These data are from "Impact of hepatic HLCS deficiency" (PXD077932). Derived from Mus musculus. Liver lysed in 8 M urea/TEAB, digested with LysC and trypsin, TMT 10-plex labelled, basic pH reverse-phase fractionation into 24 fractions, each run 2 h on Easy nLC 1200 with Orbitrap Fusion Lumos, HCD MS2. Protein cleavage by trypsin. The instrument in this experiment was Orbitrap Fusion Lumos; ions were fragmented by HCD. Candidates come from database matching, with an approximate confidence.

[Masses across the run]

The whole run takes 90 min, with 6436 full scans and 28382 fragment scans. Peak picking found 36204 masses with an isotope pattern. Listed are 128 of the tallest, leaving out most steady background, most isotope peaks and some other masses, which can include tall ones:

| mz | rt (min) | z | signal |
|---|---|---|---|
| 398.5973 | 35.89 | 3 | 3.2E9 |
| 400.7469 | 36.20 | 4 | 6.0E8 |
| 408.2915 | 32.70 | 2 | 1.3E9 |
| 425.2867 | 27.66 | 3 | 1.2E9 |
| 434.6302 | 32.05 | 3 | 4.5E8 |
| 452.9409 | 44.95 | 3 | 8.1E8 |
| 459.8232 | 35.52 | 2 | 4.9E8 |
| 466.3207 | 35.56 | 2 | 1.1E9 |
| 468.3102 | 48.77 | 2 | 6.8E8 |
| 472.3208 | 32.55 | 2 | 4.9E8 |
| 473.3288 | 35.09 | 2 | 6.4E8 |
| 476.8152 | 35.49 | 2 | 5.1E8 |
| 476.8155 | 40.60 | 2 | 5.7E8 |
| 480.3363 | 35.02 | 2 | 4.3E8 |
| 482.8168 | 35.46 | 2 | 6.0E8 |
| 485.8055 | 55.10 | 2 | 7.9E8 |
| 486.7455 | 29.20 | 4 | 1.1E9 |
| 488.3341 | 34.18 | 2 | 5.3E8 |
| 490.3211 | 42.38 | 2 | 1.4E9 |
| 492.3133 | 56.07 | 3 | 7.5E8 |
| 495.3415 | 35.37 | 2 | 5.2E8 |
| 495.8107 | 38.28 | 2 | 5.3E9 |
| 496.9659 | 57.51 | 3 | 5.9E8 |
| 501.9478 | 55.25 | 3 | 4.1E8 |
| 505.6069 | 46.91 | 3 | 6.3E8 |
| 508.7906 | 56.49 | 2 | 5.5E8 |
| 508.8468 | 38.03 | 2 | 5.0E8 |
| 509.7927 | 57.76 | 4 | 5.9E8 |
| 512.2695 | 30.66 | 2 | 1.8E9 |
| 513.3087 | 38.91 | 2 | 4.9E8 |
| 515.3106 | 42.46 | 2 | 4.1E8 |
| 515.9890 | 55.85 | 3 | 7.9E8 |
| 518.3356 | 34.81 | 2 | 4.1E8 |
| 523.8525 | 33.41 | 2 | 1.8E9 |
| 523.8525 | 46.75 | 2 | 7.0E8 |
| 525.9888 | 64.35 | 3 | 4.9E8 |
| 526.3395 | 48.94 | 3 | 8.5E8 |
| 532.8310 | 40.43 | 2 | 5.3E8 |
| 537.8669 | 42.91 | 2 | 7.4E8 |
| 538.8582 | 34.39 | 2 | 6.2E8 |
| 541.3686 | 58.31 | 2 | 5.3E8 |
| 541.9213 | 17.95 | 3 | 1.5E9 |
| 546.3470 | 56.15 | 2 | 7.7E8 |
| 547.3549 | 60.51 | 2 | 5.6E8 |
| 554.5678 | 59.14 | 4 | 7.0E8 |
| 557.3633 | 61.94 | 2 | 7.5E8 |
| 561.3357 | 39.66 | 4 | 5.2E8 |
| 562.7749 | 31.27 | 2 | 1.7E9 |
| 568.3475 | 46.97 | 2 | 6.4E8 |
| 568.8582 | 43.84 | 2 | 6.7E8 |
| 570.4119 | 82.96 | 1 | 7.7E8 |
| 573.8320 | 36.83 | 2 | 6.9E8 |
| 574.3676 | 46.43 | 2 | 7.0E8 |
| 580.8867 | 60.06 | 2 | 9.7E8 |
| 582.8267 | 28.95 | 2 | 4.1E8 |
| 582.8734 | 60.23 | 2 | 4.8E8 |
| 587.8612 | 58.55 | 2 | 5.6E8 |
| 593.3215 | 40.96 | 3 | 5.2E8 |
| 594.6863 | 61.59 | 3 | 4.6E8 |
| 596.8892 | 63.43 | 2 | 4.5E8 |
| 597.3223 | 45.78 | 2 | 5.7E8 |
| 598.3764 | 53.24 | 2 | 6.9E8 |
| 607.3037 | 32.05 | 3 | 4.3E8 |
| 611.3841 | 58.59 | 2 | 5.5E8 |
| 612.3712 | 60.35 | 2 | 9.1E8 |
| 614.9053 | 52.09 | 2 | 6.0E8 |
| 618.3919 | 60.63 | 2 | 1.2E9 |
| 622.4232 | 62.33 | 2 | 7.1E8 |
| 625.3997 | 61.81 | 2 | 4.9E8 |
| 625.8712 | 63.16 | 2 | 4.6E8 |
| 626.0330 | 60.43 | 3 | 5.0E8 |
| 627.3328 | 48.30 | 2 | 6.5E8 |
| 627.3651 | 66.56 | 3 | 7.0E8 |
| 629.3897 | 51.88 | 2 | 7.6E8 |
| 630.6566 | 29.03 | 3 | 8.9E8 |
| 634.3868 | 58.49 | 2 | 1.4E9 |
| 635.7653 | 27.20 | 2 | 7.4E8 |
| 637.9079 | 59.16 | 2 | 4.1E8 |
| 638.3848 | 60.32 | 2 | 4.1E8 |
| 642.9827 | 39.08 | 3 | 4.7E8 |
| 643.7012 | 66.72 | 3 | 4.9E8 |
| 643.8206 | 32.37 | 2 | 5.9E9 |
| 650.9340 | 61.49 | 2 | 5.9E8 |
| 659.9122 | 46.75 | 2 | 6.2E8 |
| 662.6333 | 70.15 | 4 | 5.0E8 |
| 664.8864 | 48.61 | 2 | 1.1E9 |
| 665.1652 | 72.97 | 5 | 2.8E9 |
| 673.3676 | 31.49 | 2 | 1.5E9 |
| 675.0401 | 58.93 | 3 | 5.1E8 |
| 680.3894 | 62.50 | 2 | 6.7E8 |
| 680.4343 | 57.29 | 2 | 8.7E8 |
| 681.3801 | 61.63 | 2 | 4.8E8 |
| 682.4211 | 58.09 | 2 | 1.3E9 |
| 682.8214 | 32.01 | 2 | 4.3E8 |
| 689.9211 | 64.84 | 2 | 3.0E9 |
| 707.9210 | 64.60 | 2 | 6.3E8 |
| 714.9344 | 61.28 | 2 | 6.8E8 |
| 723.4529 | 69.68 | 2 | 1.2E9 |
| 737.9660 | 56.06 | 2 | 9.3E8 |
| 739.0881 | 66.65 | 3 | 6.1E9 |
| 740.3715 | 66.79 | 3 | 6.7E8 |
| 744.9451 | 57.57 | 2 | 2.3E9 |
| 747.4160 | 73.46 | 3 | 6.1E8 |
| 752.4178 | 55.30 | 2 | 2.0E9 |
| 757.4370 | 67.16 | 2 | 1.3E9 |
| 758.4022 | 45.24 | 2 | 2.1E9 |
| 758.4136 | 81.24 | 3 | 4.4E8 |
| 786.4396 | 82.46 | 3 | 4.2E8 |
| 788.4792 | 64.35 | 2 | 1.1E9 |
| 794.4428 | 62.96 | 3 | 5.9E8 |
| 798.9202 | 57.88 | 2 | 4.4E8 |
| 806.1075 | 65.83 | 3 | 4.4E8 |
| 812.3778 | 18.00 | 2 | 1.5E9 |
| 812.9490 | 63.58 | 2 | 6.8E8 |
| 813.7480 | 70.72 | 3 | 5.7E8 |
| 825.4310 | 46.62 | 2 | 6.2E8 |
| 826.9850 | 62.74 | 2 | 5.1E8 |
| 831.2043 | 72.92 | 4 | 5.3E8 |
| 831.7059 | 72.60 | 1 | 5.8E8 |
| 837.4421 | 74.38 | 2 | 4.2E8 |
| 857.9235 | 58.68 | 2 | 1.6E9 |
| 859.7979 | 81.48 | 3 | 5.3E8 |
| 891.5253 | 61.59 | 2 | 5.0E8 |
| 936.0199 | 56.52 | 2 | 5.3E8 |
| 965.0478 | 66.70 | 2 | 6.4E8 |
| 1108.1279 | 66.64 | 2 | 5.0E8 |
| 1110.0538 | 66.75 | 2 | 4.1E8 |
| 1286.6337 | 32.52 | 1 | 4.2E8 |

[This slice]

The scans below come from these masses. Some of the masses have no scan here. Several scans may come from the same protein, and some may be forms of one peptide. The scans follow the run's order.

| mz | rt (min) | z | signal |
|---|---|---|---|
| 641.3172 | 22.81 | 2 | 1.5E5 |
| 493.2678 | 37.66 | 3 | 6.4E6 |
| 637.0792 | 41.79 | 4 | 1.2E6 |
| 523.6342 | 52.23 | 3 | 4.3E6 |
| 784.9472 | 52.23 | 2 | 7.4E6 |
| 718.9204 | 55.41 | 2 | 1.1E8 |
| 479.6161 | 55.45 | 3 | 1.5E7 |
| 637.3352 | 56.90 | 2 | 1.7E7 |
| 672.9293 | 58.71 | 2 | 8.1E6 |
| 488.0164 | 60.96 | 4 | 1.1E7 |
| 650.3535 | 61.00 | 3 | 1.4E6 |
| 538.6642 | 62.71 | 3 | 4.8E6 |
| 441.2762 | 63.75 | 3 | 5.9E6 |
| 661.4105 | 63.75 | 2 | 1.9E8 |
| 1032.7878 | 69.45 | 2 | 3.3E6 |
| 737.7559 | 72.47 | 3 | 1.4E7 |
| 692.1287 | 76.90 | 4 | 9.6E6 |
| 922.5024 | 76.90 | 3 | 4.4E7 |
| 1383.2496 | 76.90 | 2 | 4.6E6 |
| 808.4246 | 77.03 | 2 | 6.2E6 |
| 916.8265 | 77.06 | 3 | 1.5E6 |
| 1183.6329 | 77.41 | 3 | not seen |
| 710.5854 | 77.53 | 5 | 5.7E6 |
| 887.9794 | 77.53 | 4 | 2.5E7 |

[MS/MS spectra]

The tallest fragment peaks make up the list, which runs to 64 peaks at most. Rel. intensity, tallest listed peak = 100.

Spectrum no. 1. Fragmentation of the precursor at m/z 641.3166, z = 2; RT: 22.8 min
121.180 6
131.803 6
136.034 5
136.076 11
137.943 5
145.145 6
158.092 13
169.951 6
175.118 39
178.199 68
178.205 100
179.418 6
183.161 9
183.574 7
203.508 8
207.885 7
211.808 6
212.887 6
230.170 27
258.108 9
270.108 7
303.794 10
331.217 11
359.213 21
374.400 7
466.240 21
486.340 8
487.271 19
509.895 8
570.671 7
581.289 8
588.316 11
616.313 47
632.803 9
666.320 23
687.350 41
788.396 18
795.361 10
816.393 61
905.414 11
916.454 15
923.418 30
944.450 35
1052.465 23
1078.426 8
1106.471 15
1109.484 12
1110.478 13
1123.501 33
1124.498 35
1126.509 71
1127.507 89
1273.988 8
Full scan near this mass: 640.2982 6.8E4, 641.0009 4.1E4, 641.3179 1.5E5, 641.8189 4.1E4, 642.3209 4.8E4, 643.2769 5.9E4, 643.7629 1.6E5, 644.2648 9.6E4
Ranked matches: {"(tmt)-EQEAEQYR": "firm"}
Peak assignments:
121.180 6 ?
131.803 6 ?
136.034 5 ?
136.076 11 immonium Y
137.943 5 ?
145.145 6 ?
158.092 13 y1-NH3
169.951 6 ?
175.118 39 y1
178.199 68 ?
178.205 100 ?
179.418 6 ?
183.161 9 ?
183.574 7 ?
203.508 8 ?
207.885 7 ?
211.808 6 ?
212.887 6 ?
230.170 27 cleaved tag
258.108 9 ?
270.108 7 ?
303.794 10 ?
331.217 11 a1
359.213 21 b1
374.400 7 ?
466.240 21 y3
486.340 8 ?
487.271 19 b2
509.895 8 ?
570.671 7 ?
581.289 8 ?
588.316 11 a3
616.313 47 b3
632.803 9 parent-NH3^2+
666.320 23 y5
687.350 41 b4
788.396 18 a5
795.361 10 y6
816.393 61 b5
905.414 11 y7-H2O
916.454 15 a6
923.418 30 y7
944.450 35 b6
1052.465 23 ?
1078.426 8 ?
1106.471 15 ?
1109.484 12 ?
1110.478 13 ?
1123.501 33 ?
1124.498 35 ?
1126.509 71 ?
1127.507 89 ?
1273.988 8 ?

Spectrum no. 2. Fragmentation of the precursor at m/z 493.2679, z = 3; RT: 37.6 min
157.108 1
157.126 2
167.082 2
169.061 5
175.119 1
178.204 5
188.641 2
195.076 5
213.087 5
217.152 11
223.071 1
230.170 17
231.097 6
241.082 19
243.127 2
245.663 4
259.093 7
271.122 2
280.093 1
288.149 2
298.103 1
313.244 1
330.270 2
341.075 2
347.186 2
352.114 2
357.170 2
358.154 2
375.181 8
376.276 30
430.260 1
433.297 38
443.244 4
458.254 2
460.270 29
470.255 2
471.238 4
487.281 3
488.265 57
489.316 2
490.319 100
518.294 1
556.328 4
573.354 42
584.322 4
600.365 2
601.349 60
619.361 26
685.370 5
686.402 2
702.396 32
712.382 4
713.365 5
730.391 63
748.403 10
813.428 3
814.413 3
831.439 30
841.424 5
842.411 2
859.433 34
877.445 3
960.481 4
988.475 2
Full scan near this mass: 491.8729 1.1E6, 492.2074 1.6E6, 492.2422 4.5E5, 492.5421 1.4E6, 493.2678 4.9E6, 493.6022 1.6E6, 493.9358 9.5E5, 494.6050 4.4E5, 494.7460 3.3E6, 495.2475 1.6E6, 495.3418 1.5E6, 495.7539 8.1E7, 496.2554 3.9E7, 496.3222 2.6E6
Ranked matches: {"RMSLIEEEGGK(tmt)": "firm"}
Peak assignments:
157.108 1 ?
157.126 2 ?
167.082 2 ?
169.061 5 ?
175.119 1 ?
178.204 5 ?
188.641 2 y1^2+
195.076 5 ?
213.087 5 ?
217.152 11 y2^2+
223.071 1 ?
230.170 17 cleaved tag
231.097 6 int EE-CO
241.082 19 int EE-H2O
243.127 2 ?
245.663 4 y3^2+
259.093 7 int EE
271.122 2 b2-NH3
280.093 1 ?
288.149 2 b2
298.103 1 ?
313.244 1 ?
330.270 2 ?
341.075 2 ?
347.186 2 a3
352.114 2 ?
357.170 2 b3-H2O
358.154 2 b3-NH3
375.181 8 b3
376.276 30 y1
430.260 1 ?
433.297 38 y2
443.244 4 ?
458.254 2 ?
460.270 29 a4
470.255 2 b4-H2O
471.238 4 b4-NH3
487.281 3 ?
488.265 57 b4
489.316 2 ?
490.319 100 y3
518.294 1 ?
556.328 4 ?
573.354 42 a5
584.322 4 b5-NH3
600.365 2 ?
601.349 60 b5
619.361 26 y4
685.370 5 ?
686.402 2 ?
702.396 32 a6
712.382 4 b6-H2O
713.365 5 b6-NH3
730.391 63 b6
748.403 10 y5
813.428 3 ?
814.413 3 ?
831.439 30 a7
841.424 5 b7-H2O
842.411 2 b7-NH3
859.433 34 b7
877.445 3 y6
960.481 4 a8
988.475 2 b8

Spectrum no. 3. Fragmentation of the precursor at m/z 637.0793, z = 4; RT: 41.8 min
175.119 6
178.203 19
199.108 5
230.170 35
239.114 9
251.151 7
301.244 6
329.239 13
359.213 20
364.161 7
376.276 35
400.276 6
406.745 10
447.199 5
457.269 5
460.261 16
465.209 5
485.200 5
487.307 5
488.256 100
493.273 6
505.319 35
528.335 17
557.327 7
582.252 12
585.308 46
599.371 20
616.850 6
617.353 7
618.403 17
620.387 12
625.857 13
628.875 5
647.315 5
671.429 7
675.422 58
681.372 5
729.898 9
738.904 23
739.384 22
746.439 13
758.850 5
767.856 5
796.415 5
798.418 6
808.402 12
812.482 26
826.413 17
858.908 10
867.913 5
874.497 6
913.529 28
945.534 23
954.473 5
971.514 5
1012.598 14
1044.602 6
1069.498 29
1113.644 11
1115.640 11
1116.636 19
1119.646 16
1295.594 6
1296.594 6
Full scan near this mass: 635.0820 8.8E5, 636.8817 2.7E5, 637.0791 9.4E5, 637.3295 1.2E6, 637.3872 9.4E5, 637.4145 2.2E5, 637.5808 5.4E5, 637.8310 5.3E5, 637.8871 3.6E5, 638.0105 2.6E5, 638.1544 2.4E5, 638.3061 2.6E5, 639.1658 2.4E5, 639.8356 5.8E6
Ranked matches: {"(tmt)-EEPPGSQDPEHTVTHGLEK(tmt)": "firm"}
Peak assignments:
175.119 6 ?
178.203 19 ?
199.108 5 ?
230.170 35 cleaved tag
239.114 9 int HT
251.151 7 ?
301.244 6 ?
329.239 13 ?
359.213 20 b1
364.161 7 int PEH
376.276 35 y1
400.276 6 ?
406.745 10 y5^2+
447.199 5 ?
457.269 5 y6^2+
460.261 16 a2
465.209 5 int PEHT
485.200 5 int PGSQD
487.307 5 y2-H2O
488.256 100 b2
493.273 6 ?
505.319 35 y2
528.335 17 ?
557.327 7 y8^2+
582.252 12 int PPGSQD
585.308 46 b3
599.371 20 ?
616.850 6 y9-H2O^2+
617.353 7 y9-H2O^2+ isotope
618.403 17 y3
620.387 12 ?
625.857 13 y9^2+
628.875 5 ?
647.315 5 ?
671.429 7 ?
675.422 58 y4
681.372 5 y10-H2O^2+
729.898 9 y11-H2O^2+
738.904 23 y11^2+
739.384 22 b5
746.439 13 ?
758.850 5 ?
767.856 5 ?
796.415 5 y12^2+
798.418 6 a6
808.402 12 b6-H2O
812.482 26 y5
826.413 17 b6
858.908 10 ?
867.913 5 ?
874.497 6 ?
913.529 28 y6
945.534 23 ?
954.473 5 b7
971.514 5 ?
1012.598 14 y7
1044.602 6 ?
1069.498 29 b8
1113.644 11 y8
1115.640 11 ?
1116.636 19 ?
1119.646 16 ?
1295.594 6 b10
1296.594 6 b10 isotope

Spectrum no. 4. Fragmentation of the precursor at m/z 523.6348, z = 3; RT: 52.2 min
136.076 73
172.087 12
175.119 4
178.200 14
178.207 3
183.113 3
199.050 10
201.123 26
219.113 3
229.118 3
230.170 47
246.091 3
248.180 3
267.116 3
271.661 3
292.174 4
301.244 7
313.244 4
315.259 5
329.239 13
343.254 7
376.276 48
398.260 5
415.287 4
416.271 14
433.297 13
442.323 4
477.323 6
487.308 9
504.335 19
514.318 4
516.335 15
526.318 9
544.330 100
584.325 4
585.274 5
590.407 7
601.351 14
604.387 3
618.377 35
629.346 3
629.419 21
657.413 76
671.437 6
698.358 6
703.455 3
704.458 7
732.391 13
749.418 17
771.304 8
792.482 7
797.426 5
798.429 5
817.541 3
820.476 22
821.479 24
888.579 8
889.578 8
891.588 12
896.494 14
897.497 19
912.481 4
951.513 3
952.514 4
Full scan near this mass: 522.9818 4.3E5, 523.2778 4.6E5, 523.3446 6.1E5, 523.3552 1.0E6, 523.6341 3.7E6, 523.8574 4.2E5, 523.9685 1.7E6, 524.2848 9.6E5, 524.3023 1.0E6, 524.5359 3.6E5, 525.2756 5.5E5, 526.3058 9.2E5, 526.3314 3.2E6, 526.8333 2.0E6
Ranked matches: {"(tmt)-VSQLYMNQK(tmt)": "firm"}
Peak assignments:
136.076 73 immonium Y
172.087 12 ?
175.119 4 ?
178.200 14 ?
178.207 3 ?
183.113 3 ?
199.050 10 ?
201.123 26 ?
219.113 3 ?
229.118 3 ?
230.170 47 cleaved tag
246.091 3 int MN
248.180 3 ?
267.116 3 ?
271.661 3 ?
292.174 4 ?
301.244 7 a1
313.244 4 ?
315.259 5 ?
329.239 13 b1
343.254 7 ?
376.276 48 y1
398.260 5 b2-H2O
415.287 4 ?
416.271 14 b2
433.297 13 ?
442.323 4 ?
477.323 6 ?
487.308 9 y2-NH3
504.335 19 y2
514.318 4 ?
516.335 15 a3
526.318 9 b3-H2O
544.330 100 b3
584.325 4 ?
585.274 5 ?
590.407 7 ?
601.351 14 y3-NH3
604.387 3 ?
618.377 35 y3
629.346 3 ?
629.419 21 a4
657.413 76 b4
671.437 6 ?
698.358 6 ?
703.455 3 ?
704.458 7 ?
732.391 13 y4-NH3
749.418 17 y4
771.304 8 ?
792.482 7 a5
797.426 5 ?
798.429 5 ?
817.541 3 ?
820.476 22 b5
821.479 24 ?
888.579 8 ?
889.578 8 ?
891.588 12 ?
896.494 14 ?
897.497 19 ?
912.481 4 y5
951.513 3 b6
952.514 4 ?

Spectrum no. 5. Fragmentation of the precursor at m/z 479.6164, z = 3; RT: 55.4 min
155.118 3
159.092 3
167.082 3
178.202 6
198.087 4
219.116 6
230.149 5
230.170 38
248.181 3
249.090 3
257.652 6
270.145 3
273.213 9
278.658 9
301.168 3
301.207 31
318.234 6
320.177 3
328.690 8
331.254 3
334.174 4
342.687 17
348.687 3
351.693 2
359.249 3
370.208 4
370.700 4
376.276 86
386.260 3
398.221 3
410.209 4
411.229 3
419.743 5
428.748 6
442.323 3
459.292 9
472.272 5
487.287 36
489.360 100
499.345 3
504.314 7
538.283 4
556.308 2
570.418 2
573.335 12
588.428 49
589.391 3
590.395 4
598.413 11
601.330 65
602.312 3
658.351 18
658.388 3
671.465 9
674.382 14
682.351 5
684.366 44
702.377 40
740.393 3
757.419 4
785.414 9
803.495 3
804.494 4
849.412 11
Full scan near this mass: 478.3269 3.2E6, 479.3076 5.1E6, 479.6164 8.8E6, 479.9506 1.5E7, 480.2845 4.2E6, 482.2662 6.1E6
Ranked matches: {"(tmt)-AWNTM(ox)VLK(tmt)": "firm"}
Peak assignments:
155.118 3 ?
159.092 3 immonium W
167.082 3 ?
178.202 6 ?
198.087 4 ?
219.116 6 ?
230.149 5 ?
230.170 38 cleaved tag
248.181 3 ?
249.090 3 int TM(ox)
257.652 6 ?
270.145 3 ?
273.213 9 a1
278.658 9 ?
301.168 3 ?
301.207 31 b1
318.234 6 ?
320.177 3 ?
328.690 8 ?
331.254 3 ?
334.174 4 ?
342.687 17 ?
348.687 3 ?
351.693 2 ?
359.249 3 y1-NH3
370.208 4 ?
370.700 4 ?
376.276 86 y1
386.260 3 ?
398.221 3 ?
410.209 4 ?
411.229 3 ?
419.743 5 ?
428.748 6 ?
442.323 3 ?
459.292 9 a2
472.272 5 ?
487.287 36 b2
489.360 100 y2
499.345 3 ?
504.314 7 ?
538.283 4 ?
556.308 2 ?
570.418 2 y3-H2O
573.335 12 a3
588.428 49 y3
589.391 3 ?
590.395 4 ?
598.413 11 ?
601.330 65 b3
602.312 3 ?
658.351 18 ?
658.388 3 ?
671.465 9 y4-CH4SO
674.382 14 a4
682.351 5 ?
684.366 44 b4-H2O
702.377 40 b4
740.393 3 ?
757.419 4 ?
785.414 9 b5-CH4SO
803.495 3 ?
804.494 4 ?
849.412 11 b5

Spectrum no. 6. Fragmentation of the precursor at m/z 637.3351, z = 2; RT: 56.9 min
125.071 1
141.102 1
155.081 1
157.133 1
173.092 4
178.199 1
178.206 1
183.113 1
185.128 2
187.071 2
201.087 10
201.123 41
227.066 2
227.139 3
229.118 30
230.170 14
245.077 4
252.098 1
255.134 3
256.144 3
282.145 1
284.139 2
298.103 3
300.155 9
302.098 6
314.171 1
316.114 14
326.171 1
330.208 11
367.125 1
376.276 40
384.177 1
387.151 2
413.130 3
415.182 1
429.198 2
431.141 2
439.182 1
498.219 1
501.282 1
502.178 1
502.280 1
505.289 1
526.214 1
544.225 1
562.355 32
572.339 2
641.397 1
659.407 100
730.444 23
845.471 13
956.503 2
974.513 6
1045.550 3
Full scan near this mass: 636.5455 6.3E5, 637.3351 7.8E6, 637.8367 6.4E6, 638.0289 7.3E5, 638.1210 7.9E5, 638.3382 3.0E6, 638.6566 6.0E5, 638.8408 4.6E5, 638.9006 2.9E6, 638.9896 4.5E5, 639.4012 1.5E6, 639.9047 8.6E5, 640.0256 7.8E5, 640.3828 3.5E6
Ranked matches: {"DLAEDAPWK(tmt)": "firm"}
Peak assignments:
125.071 1 ?
141.102 1 ?
155.081 1 ?
157.133 1 int LA-CO
173.092 4 int AE-CO
178.199 1 ?
178.206 1 ?
183.113 1 ?
185.128 2 int LA
187.071 2 int DA
201.087 10 int AE
201.123 41 a2
227.066 2 int ED-H2O
227.139 3 ?
229.118 30 b2
230.170 14 cleaved tag
245.077 4 int ED
252.098 1 ?
255.134 3 ?
256.144 3 int PW-CO
282.145 1 b3-H2O
284.139 2 int PW
298.103 3 int AED-H2O
300.155 9 b3
302.098 6 ?
314.171 1 int LAE
316.114 14 int AED
326.171 1 ?
330.208 11 ?
367.125 1 ?
376.276 40 y1
384.177 1 ?
387.151 2 int AEDA
413.130 3 ?
415.182 1 ?
429.198 2 b4
431.141 2 ?
439.182 1 ?
498.219 1 ?
501.282 1 ?
502.178 1 ?
502.280 1 ?
505.289 1 ?
526.214 1 b5-H2O
544.225 1 b5
562.355 32 y2
572.339 2 ?
641.397 1 y3-H2O
659.407 100 y3
730.444 23 y4
845.471 13 y5
956.503 2 y6-H2O
974.513 6 y6
1045.550 3 y7

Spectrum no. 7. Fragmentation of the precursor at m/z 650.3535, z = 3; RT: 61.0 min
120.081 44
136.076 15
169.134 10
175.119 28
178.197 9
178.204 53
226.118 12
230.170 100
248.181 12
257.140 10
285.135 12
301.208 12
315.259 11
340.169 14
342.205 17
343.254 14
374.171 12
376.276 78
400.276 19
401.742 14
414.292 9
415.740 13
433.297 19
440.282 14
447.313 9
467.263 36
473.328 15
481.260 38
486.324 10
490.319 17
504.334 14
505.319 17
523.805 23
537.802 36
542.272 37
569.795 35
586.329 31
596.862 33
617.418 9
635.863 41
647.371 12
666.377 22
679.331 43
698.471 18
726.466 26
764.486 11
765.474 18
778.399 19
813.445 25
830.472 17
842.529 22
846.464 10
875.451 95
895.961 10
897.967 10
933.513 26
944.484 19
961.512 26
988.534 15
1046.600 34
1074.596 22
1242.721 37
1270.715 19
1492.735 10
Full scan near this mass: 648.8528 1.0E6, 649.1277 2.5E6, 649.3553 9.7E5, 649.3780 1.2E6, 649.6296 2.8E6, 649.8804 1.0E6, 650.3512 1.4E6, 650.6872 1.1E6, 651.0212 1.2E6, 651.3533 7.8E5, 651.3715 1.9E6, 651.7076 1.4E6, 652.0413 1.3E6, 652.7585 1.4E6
Ranked matches: {"(tmt)-ARPEFMLPVHFYGR": "firm"}
Peak assignments:
120.081 44 immonium F
136.076 15 immonium Y
169.134 10 ?
175.119 28 y1
178.197 9 ?
178.204 53 ?
226.118 12 ?
230.170 100 cleaved tag
248.181 12 ?
257.140 10 int HF-CO
285.135 12 int HF
301.208 12 b1
315.259 11 ?
340.169 14 y5^2+
342.205 17 b4^2+
343.254 14 ?
374.171 12 int PEF
376.276 78 ?
400.276 19 ?
401.742 14 ?
414.292 9 ?
415.740 13 b5^2+
433.297 19 ?
440.282 14 b2-NH3
447.313 9 ?
467.263 36 ?
473.328 15 ?
481.260 38 b6^2+
486.324 10 ?
490.319 17 ?
504.334 14 ?
505.319 17 ?
523.805 23 ?
537.802 36 b7^2+
542.272 37 y4
569.795 35 ?
586.329 31 b8^2+
596.862 33 ?
617.418 9 ?
635.863 41 b9^2+
647.371 12 ?
666.377 22 b4-NH3
679.331 43 y5
698.471 18 ?
726.466 26 ?
764.486 11 ?
765.474 18 ?
778.399 19 y6
813.445 25 b5-NH3
830.472 17 b5
842.529 22 ?
846.464 10 ?
875.451 95 y7
895.961 10 ?
897.967 10 ?
933.513 26 a6
944.484 19 b6-NH3
961.512 26 b6
988.534 15 y8
1046.600 34 a7
1074.596 22 b7
1242.721 37 a9
1270.715 19 b9
1492.735 10 y12

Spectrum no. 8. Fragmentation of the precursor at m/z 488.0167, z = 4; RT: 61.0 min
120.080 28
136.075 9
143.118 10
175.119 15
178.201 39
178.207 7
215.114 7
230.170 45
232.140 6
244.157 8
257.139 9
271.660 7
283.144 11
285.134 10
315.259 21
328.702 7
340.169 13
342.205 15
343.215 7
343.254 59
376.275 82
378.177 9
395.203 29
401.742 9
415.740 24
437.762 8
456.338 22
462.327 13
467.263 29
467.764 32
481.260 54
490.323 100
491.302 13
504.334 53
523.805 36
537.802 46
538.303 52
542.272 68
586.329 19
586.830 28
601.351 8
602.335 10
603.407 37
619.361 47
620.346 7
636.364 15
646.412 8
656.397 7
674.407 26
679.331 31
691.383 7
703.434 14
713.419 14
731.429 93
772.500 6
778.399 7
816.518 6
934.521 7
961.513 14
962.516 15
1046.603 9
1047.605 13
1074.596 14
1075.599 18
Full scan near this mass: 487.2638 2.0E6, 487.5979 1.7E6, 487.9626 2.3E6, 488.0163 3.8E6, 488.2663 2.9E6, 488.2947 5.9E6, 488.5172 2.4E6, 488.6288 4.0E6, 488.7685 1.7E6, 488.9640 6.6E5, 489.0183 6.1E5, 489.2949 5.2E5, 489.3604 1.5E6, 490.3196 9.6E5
The same neutral mass as scan 7, at another charge and at about the same time. The peaks in common include that scan's b7, b7^2+, b8^2+, y1, y4, y5, y5^2+ and y6.
Ranked matches: {"(tmt)-ARPEFMLPVHFYGR": "firm"}
Peak assignments:
120.080 28 immonium F
136.075 9 immonium Y
143.118 10 ?
175.119 15 y1
178.201 39 ?
178.207 7 ?
215.114 7 y2-NH3
230.170 45 cleaved tag
232.140 6 y2
244.157 8 ?
257.139 9 ?
271.660 7 ?
283.144 11 ?
285.134 10 ?
315.259 21 ?
328.702 7 ?
340.169 13 y5^2+
342.205 15 b4^2+
343.215 7 ?
343.254 59 ?
376.275 82 ?
378.177 9 y3-NH3
395.203 29 y3
401.742 9 ?
415.740 24 b5^2+
437.762 8 ?
456.338 22 ?
462.327 13 ?
467.263 29 ?
467.764 32 ?
481.260 54 b6^2+
490.323 100 ?
491.302 13 ?
504.334 53 ?
523.805 36 ?
537.802 46 b7^2+
538.303 52 b7^2+ isotope
542.272 68 y4
586.329 19 b8^2+
586.830 28 ?
601.351 8 ?
602.335 10 ?
603.407 37 ?
619.361 47 ?
620.346 7 ?
636.364 15 ?
646.412 8 ?
656.397 7 ?
674.407 26 ?
679.331 31 y5
691.383 7 ?
703.434 14 ?
713.419 14 ?
731.429 93 ?
772.500 6 ?
778.399 7 y6
816.518 6 ?
934.521 7 ?
961.513 14 b6
962.516 15 b6 isotope
1046.603 9 a7
1047.605 13 ?
1074.596 14 b7
1075.599 18 b7 isotope

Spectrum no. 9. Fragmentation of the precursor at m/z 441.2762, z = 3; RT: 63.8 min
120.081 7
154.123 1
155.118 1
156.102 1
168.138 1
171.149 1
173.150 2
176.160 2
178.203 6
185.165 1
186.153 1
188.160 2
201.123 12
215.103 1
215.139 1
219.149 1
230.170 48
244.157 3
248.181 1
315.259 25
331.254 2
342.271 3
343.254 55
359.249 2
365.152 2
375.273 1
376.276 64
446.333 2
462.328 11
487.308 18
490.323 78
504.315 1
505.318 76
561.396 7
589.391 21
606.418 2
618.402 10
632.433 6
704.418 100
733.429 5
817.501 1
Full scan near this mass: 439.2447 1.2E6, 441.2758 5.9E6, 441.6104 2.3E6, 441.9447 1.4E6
Ranked matches: {"(tmt)-IFVDIEK(tmt)": "firm"}
Peak assignments:
120.081 7 immonium F
154.123 1 ?
155.118 1 ?
156.102 1 ?
168.138 1 ?
171.149 1 ?
173.150 2 ?
176.160 2 ?
178.203 6 ?
185.165 1 ?
186.153 1 ?
188.160 2 ?
201.123 12 ?
215.103 1 int VD
215.139 1 ?
219.149 1 ?
230.170 48 cleaved tag
244.157 3 y2-H2O^2+
248.181 1 ?
315.259 25 a1
331.254 2 ?
342.271 3 ?
343.254 55 b1
359.249 2 y1-NH3
365.152 2 ?
375.273 1 ?
376.276 64 y1
446.333 2 ?
462.328 11 a2
487.308 18 y2-H2O
490.323 78 b2
504.315 1 ?
505.318 76 y2
561.396 7 a3
589.391 21 b3
606.418 2 ?
618.402 10 y3
632.433 6 ?
704.418 100 b4
733.429 5 y4
817.501 1 b5

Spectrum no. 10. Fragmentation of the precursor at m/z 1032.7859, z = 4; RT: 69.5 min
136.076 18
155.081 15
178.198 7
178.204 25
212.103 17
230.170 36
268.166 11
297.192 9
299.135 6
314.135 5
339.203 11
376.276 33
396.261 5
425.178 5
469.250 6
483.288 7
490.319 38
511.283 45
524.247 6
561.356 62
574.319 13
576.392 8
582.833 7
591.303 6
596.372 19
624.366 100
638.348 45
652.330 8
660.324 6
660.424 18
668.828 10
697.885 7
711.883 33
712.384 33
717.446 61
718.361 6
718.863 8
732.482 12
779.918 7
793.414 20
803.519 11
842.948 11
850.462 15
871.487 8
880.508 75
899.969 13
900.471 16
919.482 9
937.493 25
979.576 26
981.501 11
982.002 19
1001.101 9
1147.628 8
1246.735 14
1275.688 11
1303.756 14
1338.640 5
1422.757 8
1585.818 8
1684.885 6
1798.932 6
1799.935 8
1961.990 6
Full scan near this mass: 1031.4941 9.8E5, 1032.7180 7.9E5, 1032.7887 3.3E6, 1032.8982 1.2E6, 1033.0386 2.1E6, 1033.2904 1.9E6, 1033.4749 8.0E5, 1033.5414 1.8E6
Ranked matches: {"(tmt)-GSHIPESPLQFYVNYPNSGSVSAYGPGLVYGVANK(tmt) selected as M+1": "fair", "(tmt)-GSHIPESPLQFYVNYPN(deam)SGSVSAYGPGLVYGVANK(tmt)": "speculative"}
The extra dalton could be deamidation or an isotope peak.
Peak assignments, assuming the first:
136.076 18 immonium Y
155.081 15 int GP
178.198 7 ?
178.204 25 ?
212.103 17 int PN
230.170 36 cleaved tag
268.166 11 int PGL
297.192 9 ?
299.135 6 int PNS
314.135 5 int PES
339.203 11 int PLQ
376.276 33 y1
396.261 5 ?
425.178 5 ?
469.250 6 b7^2+
483.288 7 a3
490.319 38 y2
511.283 45 b3
524.247 6 int FYVN
561.356 62 y3
574.319 13 b9^2+
576.392 8 ?
582.833 7 ?
591.303 6 ?
596.372 19 a4
624.366 100 b4
638.348 45 b10^2+
652.330 8 int PESPLQ
660.324 6 ?
660.424 18 y4
668.828 10 ?
697.885 7 ?
711.883 33 b11^2+
712.384 33 b11^2+ isotope
717.446 61 y5
718.361 6 ?
718.863 8 ?
732.482 12 ?
779.918 7 ?
793.414 20 b12^2+
803.519 11 ?
842.948 11 b13^2+
850.462 15 b6
871.487 8 ?
880.508 75 y6
899.969 13 b14^2+
900.471 16 b14^2+ isotope
919.482 9 b7-H2O
937.493 25 b7
979.576 26 y7
981.501 11 b15^2+
982.002 19 b15^2+ isotope
1001.101 9 ?
1147.628 8 b9
1246.735 14 y10
1275.688 11 b10
1303.756 14 y11
1338.640 5 ?
1422.757 8 b11
1585.818 8 b12
1684.885 6 b13
1798.932 6 b14
1799.935 8 y32-H2O^2+
1961.990 6 b15

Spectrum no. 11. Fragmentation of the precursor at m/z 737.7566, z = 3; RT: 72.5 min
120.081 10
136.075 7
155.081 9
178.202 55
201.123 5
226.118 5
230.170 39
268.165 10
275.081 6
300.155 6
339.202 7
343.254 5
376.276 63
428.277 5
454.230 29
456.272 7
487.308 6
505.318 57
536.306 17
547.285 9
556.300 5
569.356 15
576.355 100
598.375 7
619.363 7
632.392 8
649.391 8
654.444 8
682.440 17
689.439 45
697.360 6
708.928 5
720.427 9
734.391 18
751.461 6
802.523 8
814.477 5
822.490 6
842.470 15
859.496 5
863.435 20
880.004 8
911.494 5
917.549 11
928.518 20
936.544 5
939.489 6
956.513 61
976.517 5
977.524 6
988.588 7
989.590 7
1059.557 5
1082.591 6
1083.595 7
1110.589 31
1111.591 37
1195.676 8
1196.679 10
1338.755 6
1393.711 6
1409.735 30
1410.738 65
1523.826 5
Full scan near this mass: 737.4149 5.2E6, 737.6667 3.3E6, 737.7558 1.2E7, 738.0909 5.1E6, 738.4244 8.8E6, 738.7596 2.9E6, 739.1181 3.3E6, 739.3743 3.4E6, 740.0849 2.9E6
Ranked matches: {"RWLLLC(cam)NPGLADLIAEK(tmt)": "firm"}
Peak assignments:
120.081 10 ?
136.075 7 ?
155.081 9 int PG
178.202 55 ?
201.123 5 ?
226.118 5 ?
230.170 39 cleaved tag
268.165 10 int PGL
275.081 6 int C(cam)N
300.155 6 int LAD
339.202 7 int PGLA
343.254 5 ?
376.276 63 y1
428.277 5 a3
454.230 29 int PGLAD
456.272 7 b3
487.308 6 y2-H2O
505.318 57 y2
536.306 17 ?
547.285 9 b9-NH3^2+
556.300 5 ?
569.356 15 b4
576.355 100 y3
598.375 7 ?
619.363 7 ?
632.392 8 ?
649.391 8 ?
654.444 8 a5
682.440 17 b5
689.439 45 y4
697.360 6 ?
708.928 5 ?
720.427 9 ?
734.391 18 ?
751.461 6 ?
802.523 8 y5
814.477 5 a6
822.490 6 ?
842.470 15 b6
859.496 5 ?
863.435 20 ?
880.004 8 ?
911.494 5 ?
917.549 11 y6
928.518 20 a7
936.544 5 ?
939.489 6 b7-NH3
956.513 61 b7
976.517 5 ?
977.524 6 ?
988.588 7 y7
989.590 7 y7 isotope
1059.557 5 ?
1082.591 6 a9
1083.595 7 a9 isotope
1110.589 31 b9
1111.591 37 b9 isotope
1195.676 8 ?
1196.679 10 ?
1338.755 6 ?
1393.711 6 ?
1409.735 30 b12
1410.738 65 ?
1523.826 5 ?

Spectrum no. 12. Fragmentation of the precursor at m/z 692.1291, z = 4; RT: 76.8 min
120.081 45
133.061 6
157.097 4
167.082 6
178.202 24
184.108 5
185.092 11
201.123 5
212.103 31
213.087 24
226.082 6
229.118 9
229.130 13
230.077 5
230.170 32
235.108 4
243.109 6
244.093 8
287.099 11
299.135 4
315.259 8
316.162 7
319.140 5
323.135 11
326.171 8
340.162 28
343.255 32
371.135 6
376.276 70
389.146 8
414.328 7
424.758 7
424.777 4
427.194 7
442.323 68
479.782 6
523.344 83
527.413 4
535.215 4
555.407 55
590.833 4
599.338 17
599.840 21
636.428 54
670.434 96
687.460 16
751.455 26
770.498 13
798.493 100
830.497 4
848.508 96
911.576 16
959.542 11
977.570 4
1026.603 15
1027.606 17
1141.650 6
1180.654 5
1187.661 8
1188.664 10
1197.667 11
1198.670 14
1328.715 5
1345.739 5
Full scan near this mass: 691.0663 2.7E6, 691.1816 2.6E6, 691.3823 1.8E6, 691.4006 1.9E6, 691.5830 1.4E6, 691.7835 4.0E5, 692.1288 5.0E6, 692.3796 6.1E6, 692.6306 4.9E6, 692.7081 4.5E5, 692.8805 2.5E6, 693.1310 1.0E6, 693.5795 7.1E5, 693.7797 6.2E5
Ranked matches: {"(tmt)-LVIDQIDNGFFSPNQPDLFK(tmt)": "firm"}
Peak assignments:
120.081 45 immonium F
133.061 6 ?
157.097 4 int SP-CO
167.082 6 int SP-H2O
178.202 24 ?
184.108 5 int PN-CO
185.092 11 int SP
201.123 5 int ID-CO
212.103 31 int PN
213.087 24 int PD
226.082 6 ?
229.118 9 int ID
229.130 13 ?
230.077 5 int DN
230.170 32 cleaved tag
235.108 4 int FS
243.109 6 int NQ
244.093 8 int DQ
287.099 11 int DNG
299.135 4 int SPN
315.259 8 a1
316.162 7 ?
319.140 5 int NGF
323.135 11 ?
326.171 8 int PDL
340.162 28 int PNQ
343.255 32 b1
371.135 6 ?
376.276 70 y1
389.146 8 ?
414.328 7 a2
424.758 7 y5^2+
424.777 4 ?
427.194 7 int SPNQ
442.323 68 b2
479.782 6 y6-H2O^2+
523.344 83 y2
527.413 4 a3
535.215 4 ?
555.407 55 b3
590.833 4 ?
599.338 17 ?
599.840 21 ?
636.428 54 y3
670.434 96 b4
687.460 16 ?
751.455 26 y4
770.498 13 a5
798.493 100 b5
830.497 4 y5-H2O
848.508 96 y5
911.576 16 b6
959.542 11 y6-NH3
977.570 4 ?
1026.603 15 b7
1027.606 17 b7 isotope
1141.650 6 ?
1180.654 5 ?
1187.661 8 y8
1188.664 10 y8 isotope
1197.667 11 b9
1198.670 14 b9 isotope
1328.715 5 ?
1345.739 5 ?

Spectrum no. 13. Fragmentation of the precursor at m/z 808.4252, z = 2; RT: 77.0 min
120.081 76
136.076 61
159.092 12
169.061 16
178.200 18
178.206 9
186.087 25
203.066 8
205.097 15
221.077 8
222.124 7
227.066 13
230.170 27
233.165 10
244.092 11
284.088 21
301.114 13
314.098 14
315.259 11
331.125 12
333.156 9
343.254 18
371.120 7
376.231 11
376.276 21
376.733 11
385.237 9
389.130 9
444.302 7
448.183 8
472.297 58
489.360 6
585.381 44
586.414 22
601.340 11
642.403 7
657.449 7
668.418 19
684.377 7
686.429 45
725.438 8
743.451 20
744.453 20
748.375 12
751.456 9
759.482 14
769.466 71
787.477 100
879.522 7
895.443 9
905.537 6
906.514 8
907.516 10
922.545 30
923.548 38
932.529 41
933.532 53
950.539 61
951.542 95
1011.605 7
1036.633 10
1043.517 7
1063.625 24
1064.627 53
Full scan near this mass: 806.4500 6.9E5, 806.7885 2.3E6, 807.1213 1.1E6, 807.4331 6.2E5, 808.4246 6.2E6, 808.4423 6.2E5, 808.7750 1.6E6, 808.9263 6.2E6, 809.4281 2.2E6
Ranked matches: {"(tmt)-LELTTYLFGQDS": "firm"}
Peak assignments:
120.081 76 immonium F
136.076 61 immonium Y
159.092 12 ?
169.061 16 ?
178.200 18 ?
178.206 9 ?
186.087 25 int GQ
203.066 8 y2-H2O
205.097 15 int FG
221.077 8 y2
222.124 7 ?
227.066 13 ?
230.170 27 cleaved tag
233.165 10 ?
244.092 11 int QD
284.088 21 ?
301.114 13 int GQD
314.098 14 ?
315.259 11 a1
331.125 12 y3-H2O
333.156 9 int FGQ
343.254 18 b1
371.120 7 ?
376.231 11 ?
376.276 21 ?
376.733 11 ?
385.237 9 ?
389.130 9 y4-NH3
444.302 7 a2
448.183 8 int FGQD
472.297 58 b2
489.360 6 ?
585.381 44 b3
586.414 22 ?
601.340 11 ?
642.403 7 ?
657.449 7 ?
668.418 19 b4-H2O
684.377 7 ?
686.429 45 b4
725.438 8 ?
743.451 20 ?
744.453 20 ?
748.375 12 ?
751.456 9 ?
759.482 14 a5
769.466 71 b5-H2O
787.477 100 b5
879.522 7 ?
895.443 9 ?
905.537 6 ?
906.514 8 ?
907.516 10 ?
922.545 30 a6
923.548 38 ?
932.529 41 b6-H2O
933.532 53 ?
950.539 61 b6
951.542 95 ?
1011.605 7 ?
1036.633 10 ?
1043.517 7 ?
1063.625 24 b7
1064.627 53 ?

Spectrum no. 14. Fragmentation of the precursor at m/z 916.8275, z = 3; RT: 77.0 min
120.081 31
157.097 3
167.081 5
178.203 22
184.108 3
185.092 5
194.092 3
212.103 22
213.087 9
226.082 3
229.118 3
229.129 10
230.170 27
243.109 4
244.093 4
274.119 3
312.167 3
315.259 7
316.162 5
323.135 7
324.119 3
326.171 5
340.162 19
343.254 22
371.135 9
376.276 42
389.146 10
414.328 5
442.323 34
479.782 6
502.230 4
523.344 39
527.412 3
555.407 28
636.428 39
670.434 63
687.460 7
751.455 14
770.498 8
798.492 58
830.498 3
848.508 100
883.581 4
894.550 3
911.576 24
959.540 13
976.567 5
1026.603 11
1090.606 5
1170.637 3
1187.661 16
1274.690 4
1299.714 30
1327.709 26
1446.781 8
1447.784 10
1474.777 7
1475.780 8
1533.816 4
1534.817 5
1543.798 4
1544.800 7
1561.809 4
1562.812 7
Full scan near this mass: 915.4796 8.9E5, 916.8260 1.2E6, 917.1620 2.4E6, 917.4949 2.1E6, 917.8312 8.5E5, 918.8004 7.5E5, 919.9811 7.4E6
Against scan 12, the neutral mass is about 17.03 Da lighter. The peaks in common include scan 12's b6, b7, y1, y2, y3, y4, y5 and y8.
Ranked matches: {"(tmt)-LVIDQIDN(-nh3)GFFSPNQPDLFK(tmt)": "fair"}
Peak assignments:
120.081 31 immonium F
157.097 3 int SP-CO
167.081 5 int SP-H2O
178.203 22 ?
184.108 3 int PN-CO
185.092 5 int SP
194.092 3 ?
212.103 22 int PN
213.087 9 int PD
226.082 3 ?
229.118 3 int ID
229.129 10 ?
230.170 27 cleaved tag
243.109 4 int NQ
244.093 4 int DQ
274.119 3 ?
312.167 3 ?
315.259 7 a1
316.162 5 ?
323.135 7 ?
324.119 3 ?
326.171 5 int PDL
340.162 19 int PNQ
343.254 22 b1
371.135 9 ?
376.276 42 y1
389.146 10 ?
414.328 5 a2
442.323 34 b2
479.782 6 y6-H2O^2+
502.230 4 ?
523.344 39 y2
527.412 3 a3
555.407 28 b3
636.428 39 y3
670.434 63 b4
687.460 7 ?
751.455 14 y4
770.498 8 a5
798.492 58 b5
830.498 3 y5-H2O
848.508 100 y5
883.581 4 a6
894.550 3 b6-NH3
911.576 24 b6
959.540 13 y6-NH3
976.567 5 y6
1026.603 11 b7
1090.606 5 y7
1170.637 3 y8-NH3
1187.661 16 y8
1274.690 4 y9
1299.714 30 a10
1327.709 26 b10
1446.781 8 a11
1447.784 10 a11 isotope
1474.777 7 b11
1475.780 8 b11 isotope
1533.816 4 a12
1534.817 5 a12 isotope
1543.798 4 b12-H2O
1544.800 7 b12-H2O isotope
1561.809 4 b12
1562.812 7 b12 isotope

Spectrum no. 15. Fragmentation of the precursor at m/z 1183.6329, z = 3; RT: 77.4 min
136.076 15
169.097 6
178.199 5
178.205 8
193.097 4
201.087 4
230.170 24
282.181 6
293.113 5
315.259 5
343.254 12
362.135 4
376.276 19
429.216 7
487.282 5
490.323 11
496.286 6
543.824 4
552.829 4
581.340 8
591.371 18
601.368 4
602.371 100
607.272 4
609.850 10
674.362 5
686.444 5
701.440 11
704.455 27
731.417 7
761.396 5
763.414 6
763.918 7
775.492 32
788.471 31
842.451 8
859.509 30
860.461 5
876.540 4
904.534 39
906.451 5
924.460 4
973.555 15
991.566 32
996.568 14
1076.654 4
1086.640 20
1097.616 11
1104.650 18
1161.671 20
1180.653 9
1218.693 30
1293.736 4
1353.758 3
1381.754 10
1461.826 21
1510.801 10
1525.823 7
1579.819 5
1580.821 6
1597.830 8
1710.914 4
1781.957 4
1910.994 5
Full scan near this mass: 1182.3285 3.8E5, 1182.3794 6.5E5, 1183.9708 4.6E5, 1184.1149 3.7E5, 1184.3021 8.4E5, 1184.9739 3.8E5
Ranked matches: {"(tmt)-LFTLAESLGGYESLAELPAIM(ox)THASVPEK(tmt)": "firm"}
Peak assignments:
136.076 15 immonium Y
169.097 6 int PA
178.199 5 ?
178.205 8 ?
193.097 4 ?
201.087 4 int AE
230.170 24 cleaved tag
282.181 6 int LPA
293.113 5 int YE
315.259 5 a1
343.254 12 b1
362.135 4 ?
376.276 19 y1
429.216 7 int PAIM(ox)
487.282 5 ?
490.323 11 b2
496.286 6 ?
543.824 4 ?
552.829 4 ?
581.340 8 ?
591.371 18 b3
601.368 4 ?
602.371 100 y3
607.272 4 ?
609.850 10 ?
674.362 5 ?
686.444 5 b4-H2O
701.440 11 y4
704.455 27 b4
731.417 7 y12-CH4SO^2+
761.396 5 ?
763.414 6 y12^2+
763.918 7 y12^2+ isotope
775.492 32 b5
788.471 31 y5
842.451 8 ?
859.509 30 y6
860.461 5 ?
876.540 4 a6
904.534 39 b6
906.451 5 ?
924.460 4 ?
973.555 15 b7-H2O
991.566 32 b7
996.568 14 y7
1076.654 4 a8
1086.640 20 b8-H2O
1097.616 11 y8
1104.650 18 b8
1161.671 20 b9
1180.653 9 y9-CH4SO
1218.693 30 b10
1293.736 4 y10-CH4SO
1353.758 3 a11
1381.754 10 b11
1461.826 21 y12-CH4SO
1510.801 10 b12
1525.823 7 y12
1579.819 5 b13-H2O
1580.821 6 b13-H2O isotope
1597.830 8 b13
1710.914 4 b14
1781.957 4 b15
1910.994 5 b16

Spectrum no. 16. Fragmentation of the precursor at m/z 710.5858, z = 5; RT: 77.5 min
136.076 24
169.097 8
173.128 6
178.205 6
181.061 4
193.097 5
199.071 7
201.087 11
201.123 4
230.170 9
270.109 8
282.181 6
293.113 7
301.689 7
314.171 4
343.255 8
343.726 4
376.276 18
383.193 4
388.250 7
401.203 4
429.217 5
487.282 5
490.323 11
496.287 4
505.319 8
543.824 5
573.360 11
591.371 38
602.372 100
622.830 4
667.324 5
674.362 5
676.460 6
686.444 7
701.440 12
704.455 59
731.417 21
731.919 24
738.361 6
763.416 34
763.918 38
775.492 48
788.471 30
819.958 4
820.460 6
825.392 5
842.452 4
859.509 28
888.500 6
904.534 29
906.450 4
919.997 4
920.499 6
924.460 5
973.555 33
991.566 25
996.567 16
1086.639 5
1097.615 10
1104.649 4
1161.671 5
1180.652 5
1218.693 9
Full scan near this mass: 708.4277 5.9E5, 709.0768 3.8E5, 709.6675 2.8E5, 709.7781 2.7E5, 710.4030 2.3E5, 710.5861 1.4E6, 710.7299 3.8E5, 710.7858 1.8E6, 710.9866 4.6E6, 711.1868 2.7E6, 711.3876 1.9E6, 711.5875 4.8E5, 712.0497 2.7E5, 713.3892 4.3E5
The same neutral mass as scan 15, at another charge and at about the same time. The peaks in common include scan 15's y1, y3, y4, y5, y6, y7, y8 and y12^2+.
Ranked matches: {"(tmt)-LFTLAESLGGYESLAELPAIM(ox)THASVPEK(tmt)": "firm"}
Peak assignments:
136.076 24 immonium Y
169.097 8 int PA
173.128 6 int SL-CO
178.205 6 ?
181.061 4 ?
193.097 5 ?
199.071 7 ?
201.087 11 int AE
201.123 4 int SL
230.170 9 cleaved tag
270.109 8 ?
282.181 6 int LPA
293.113 7 int YE
301.689 7 y3^2+
314.171 4 int LAE
343.255 8 b1
343.726 4 ?
376.276 18 y1
383.193 4 ?
388.250 7 ?
401.203 4 int LAES
429.217 5 int PAIM(ox)
487.282 5 ?
490.323 11 b2
496.287 4 ?
505.319 8 y2
543.824 5 ?
573.360 11 b3-H2O
591.371 38 b3
602.372 100 y3
622.830 4 y9^2+
667.324 5 int PAIM(ox)TH
674.362 5 ?
676.460 6 a4
686.444 7 b4-H2O
701.440 12 y4
704.455 59 b4
731.417 21 y12-CH4SO^2+
731.919 24 y12-CH4SO^2+ isotope
738.361 6 ?
763.416 34 y12^2+
763.918 38 y12^2+ isotope
775.492 48 b5
788.471 30 y5
819.958 4 y13^2+
820.460 6 y13^2+ isotope
825.392 5 ?
842.452 4 ?
859.509 28 y6
888.500 6 ?
904.534 29 b6
906.450 4 ?
919.997 4 y15^2+
920.499 6 y15^2+ isotope
924.460 5 ?
973.555 33 b7-H2O
991.566 25 b7
996.567 16 y7
1086.639 5 b8-H2O
1097.615 10 y8
1104.649 4 b8
1161.671 5 b9
1180.652 5 y9-CH4SO
1218.693 9 b10

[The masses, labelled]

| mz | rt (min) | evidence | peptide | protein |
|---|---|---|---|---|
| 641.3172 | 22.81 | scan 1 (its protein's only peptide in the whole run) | (tmt)-EQEAEQYR | Gabpb2 (rests on one peptide) |
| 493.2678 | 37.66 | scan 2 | RMSLIEEEGGK(tmt) | Pygl |
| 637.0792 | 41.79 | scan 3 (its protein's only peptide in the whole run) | (tmt)-EEPPGSQDPEHTVTHGLEK(tmt) | Nudcd3 (rests on one peptide) |
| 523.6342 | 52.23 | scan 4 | (tmt)-VSQLYMNQK(tmt) | Pygl |
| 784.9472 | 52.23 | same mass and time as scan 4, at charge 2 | (tmt)-VSQLYMNQK(tmt) | Pygl |
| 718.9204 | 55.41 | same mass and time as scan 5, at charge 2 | (tmt)-AWNTM(ox)VLK(tmt) | Pygl |
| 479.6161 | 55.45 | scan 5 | (tmt)-AWNTM(ox)VLK(tmt) | Pygl |
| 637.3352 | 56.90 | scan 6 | DLAEDAPWK(tmt) | Flnb (or a close relative) |
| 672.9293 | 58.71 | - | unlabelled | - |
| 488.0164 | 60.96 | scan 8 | (tmt)-ARPEFMLPVHFYGR | Pygl |
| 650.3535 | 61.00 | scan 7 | (tmt)-ARPEFMLPVHFYGR | Pygl |
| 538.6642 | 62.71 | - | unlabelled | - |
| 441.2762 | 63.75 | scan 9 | (tmt)-IFVDIEK(tmt) | Pygl |
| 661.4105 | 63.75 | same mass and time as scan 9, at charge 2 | (tmt)-IFVDIEK(tmt) | Pygl |
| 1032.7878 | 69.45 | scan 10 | (tmt)-GSHIPESPLQFYVNYPNSGSVSAYGPGLVYGVANK(tmt) selected as M+1 (uncertain) | Flnb |
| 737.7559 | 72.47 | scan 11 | RWLLLC(cam)NPGLADLIAEK(tmt) | Pygl |
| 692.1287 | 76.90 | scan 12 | (tmt)-LVIDQIDNGFFSPNQPDLFK(tmt) | Pygl |
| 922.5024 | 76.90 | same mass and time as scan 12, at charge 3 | (tmt)-LVIDQIDNGFFSPNQPDLFK(tmt) | Pygl |
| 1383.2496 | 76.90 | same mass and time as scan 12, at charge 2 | (tmt)-LVIDQIDNGFFSPNQPDLFK(tmt) | Pygl |
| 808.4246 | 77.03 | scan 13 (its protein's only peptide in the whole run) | (tmt)-LELTTYLFGQDS | Sigmar1 (rests on one peptide) |
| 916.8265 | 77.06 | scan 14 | (tmt)-LVIDQIDN(-nh3)GFFSPNQPDLFK(tmt) (uncertain) | Pygl, if the peptide is right |
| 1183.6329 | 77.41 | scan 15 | (tmt)-LFTLAESLGGYESLAELPAIM(ox)THASVPEK(tmt) | Cth |
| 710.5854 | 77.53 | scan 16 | (tmt)-LFTLAESLGGYESLAELPAIM(ox)THASVPEK(tmt) | Cth |
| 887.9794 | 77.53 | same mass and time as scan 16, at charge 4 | (tmt)-LFTLAESLGGYESLAELPAIM(ox)THASVPEK(tmt) | Cth |

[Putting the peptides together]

- Scans 2, 4, 5, 7, 8, 9, 11 and 12: 7 peptides of Glycogen phosphorylase, liver form (Pygl, Q9ET01). These scans cover residues 193-206, 353-359, 428-438, 491-507, 741-760 and 788-804 of its 850 residues. Scan 14 may belong here too.
- Scans 6 and 10: 2 peptides of Filamin-B (Flnb, Q80X90). These scans cover residues 7-15 and 1804-1838 of its 2602 residues. 1 of the peptides could also come from a close relative.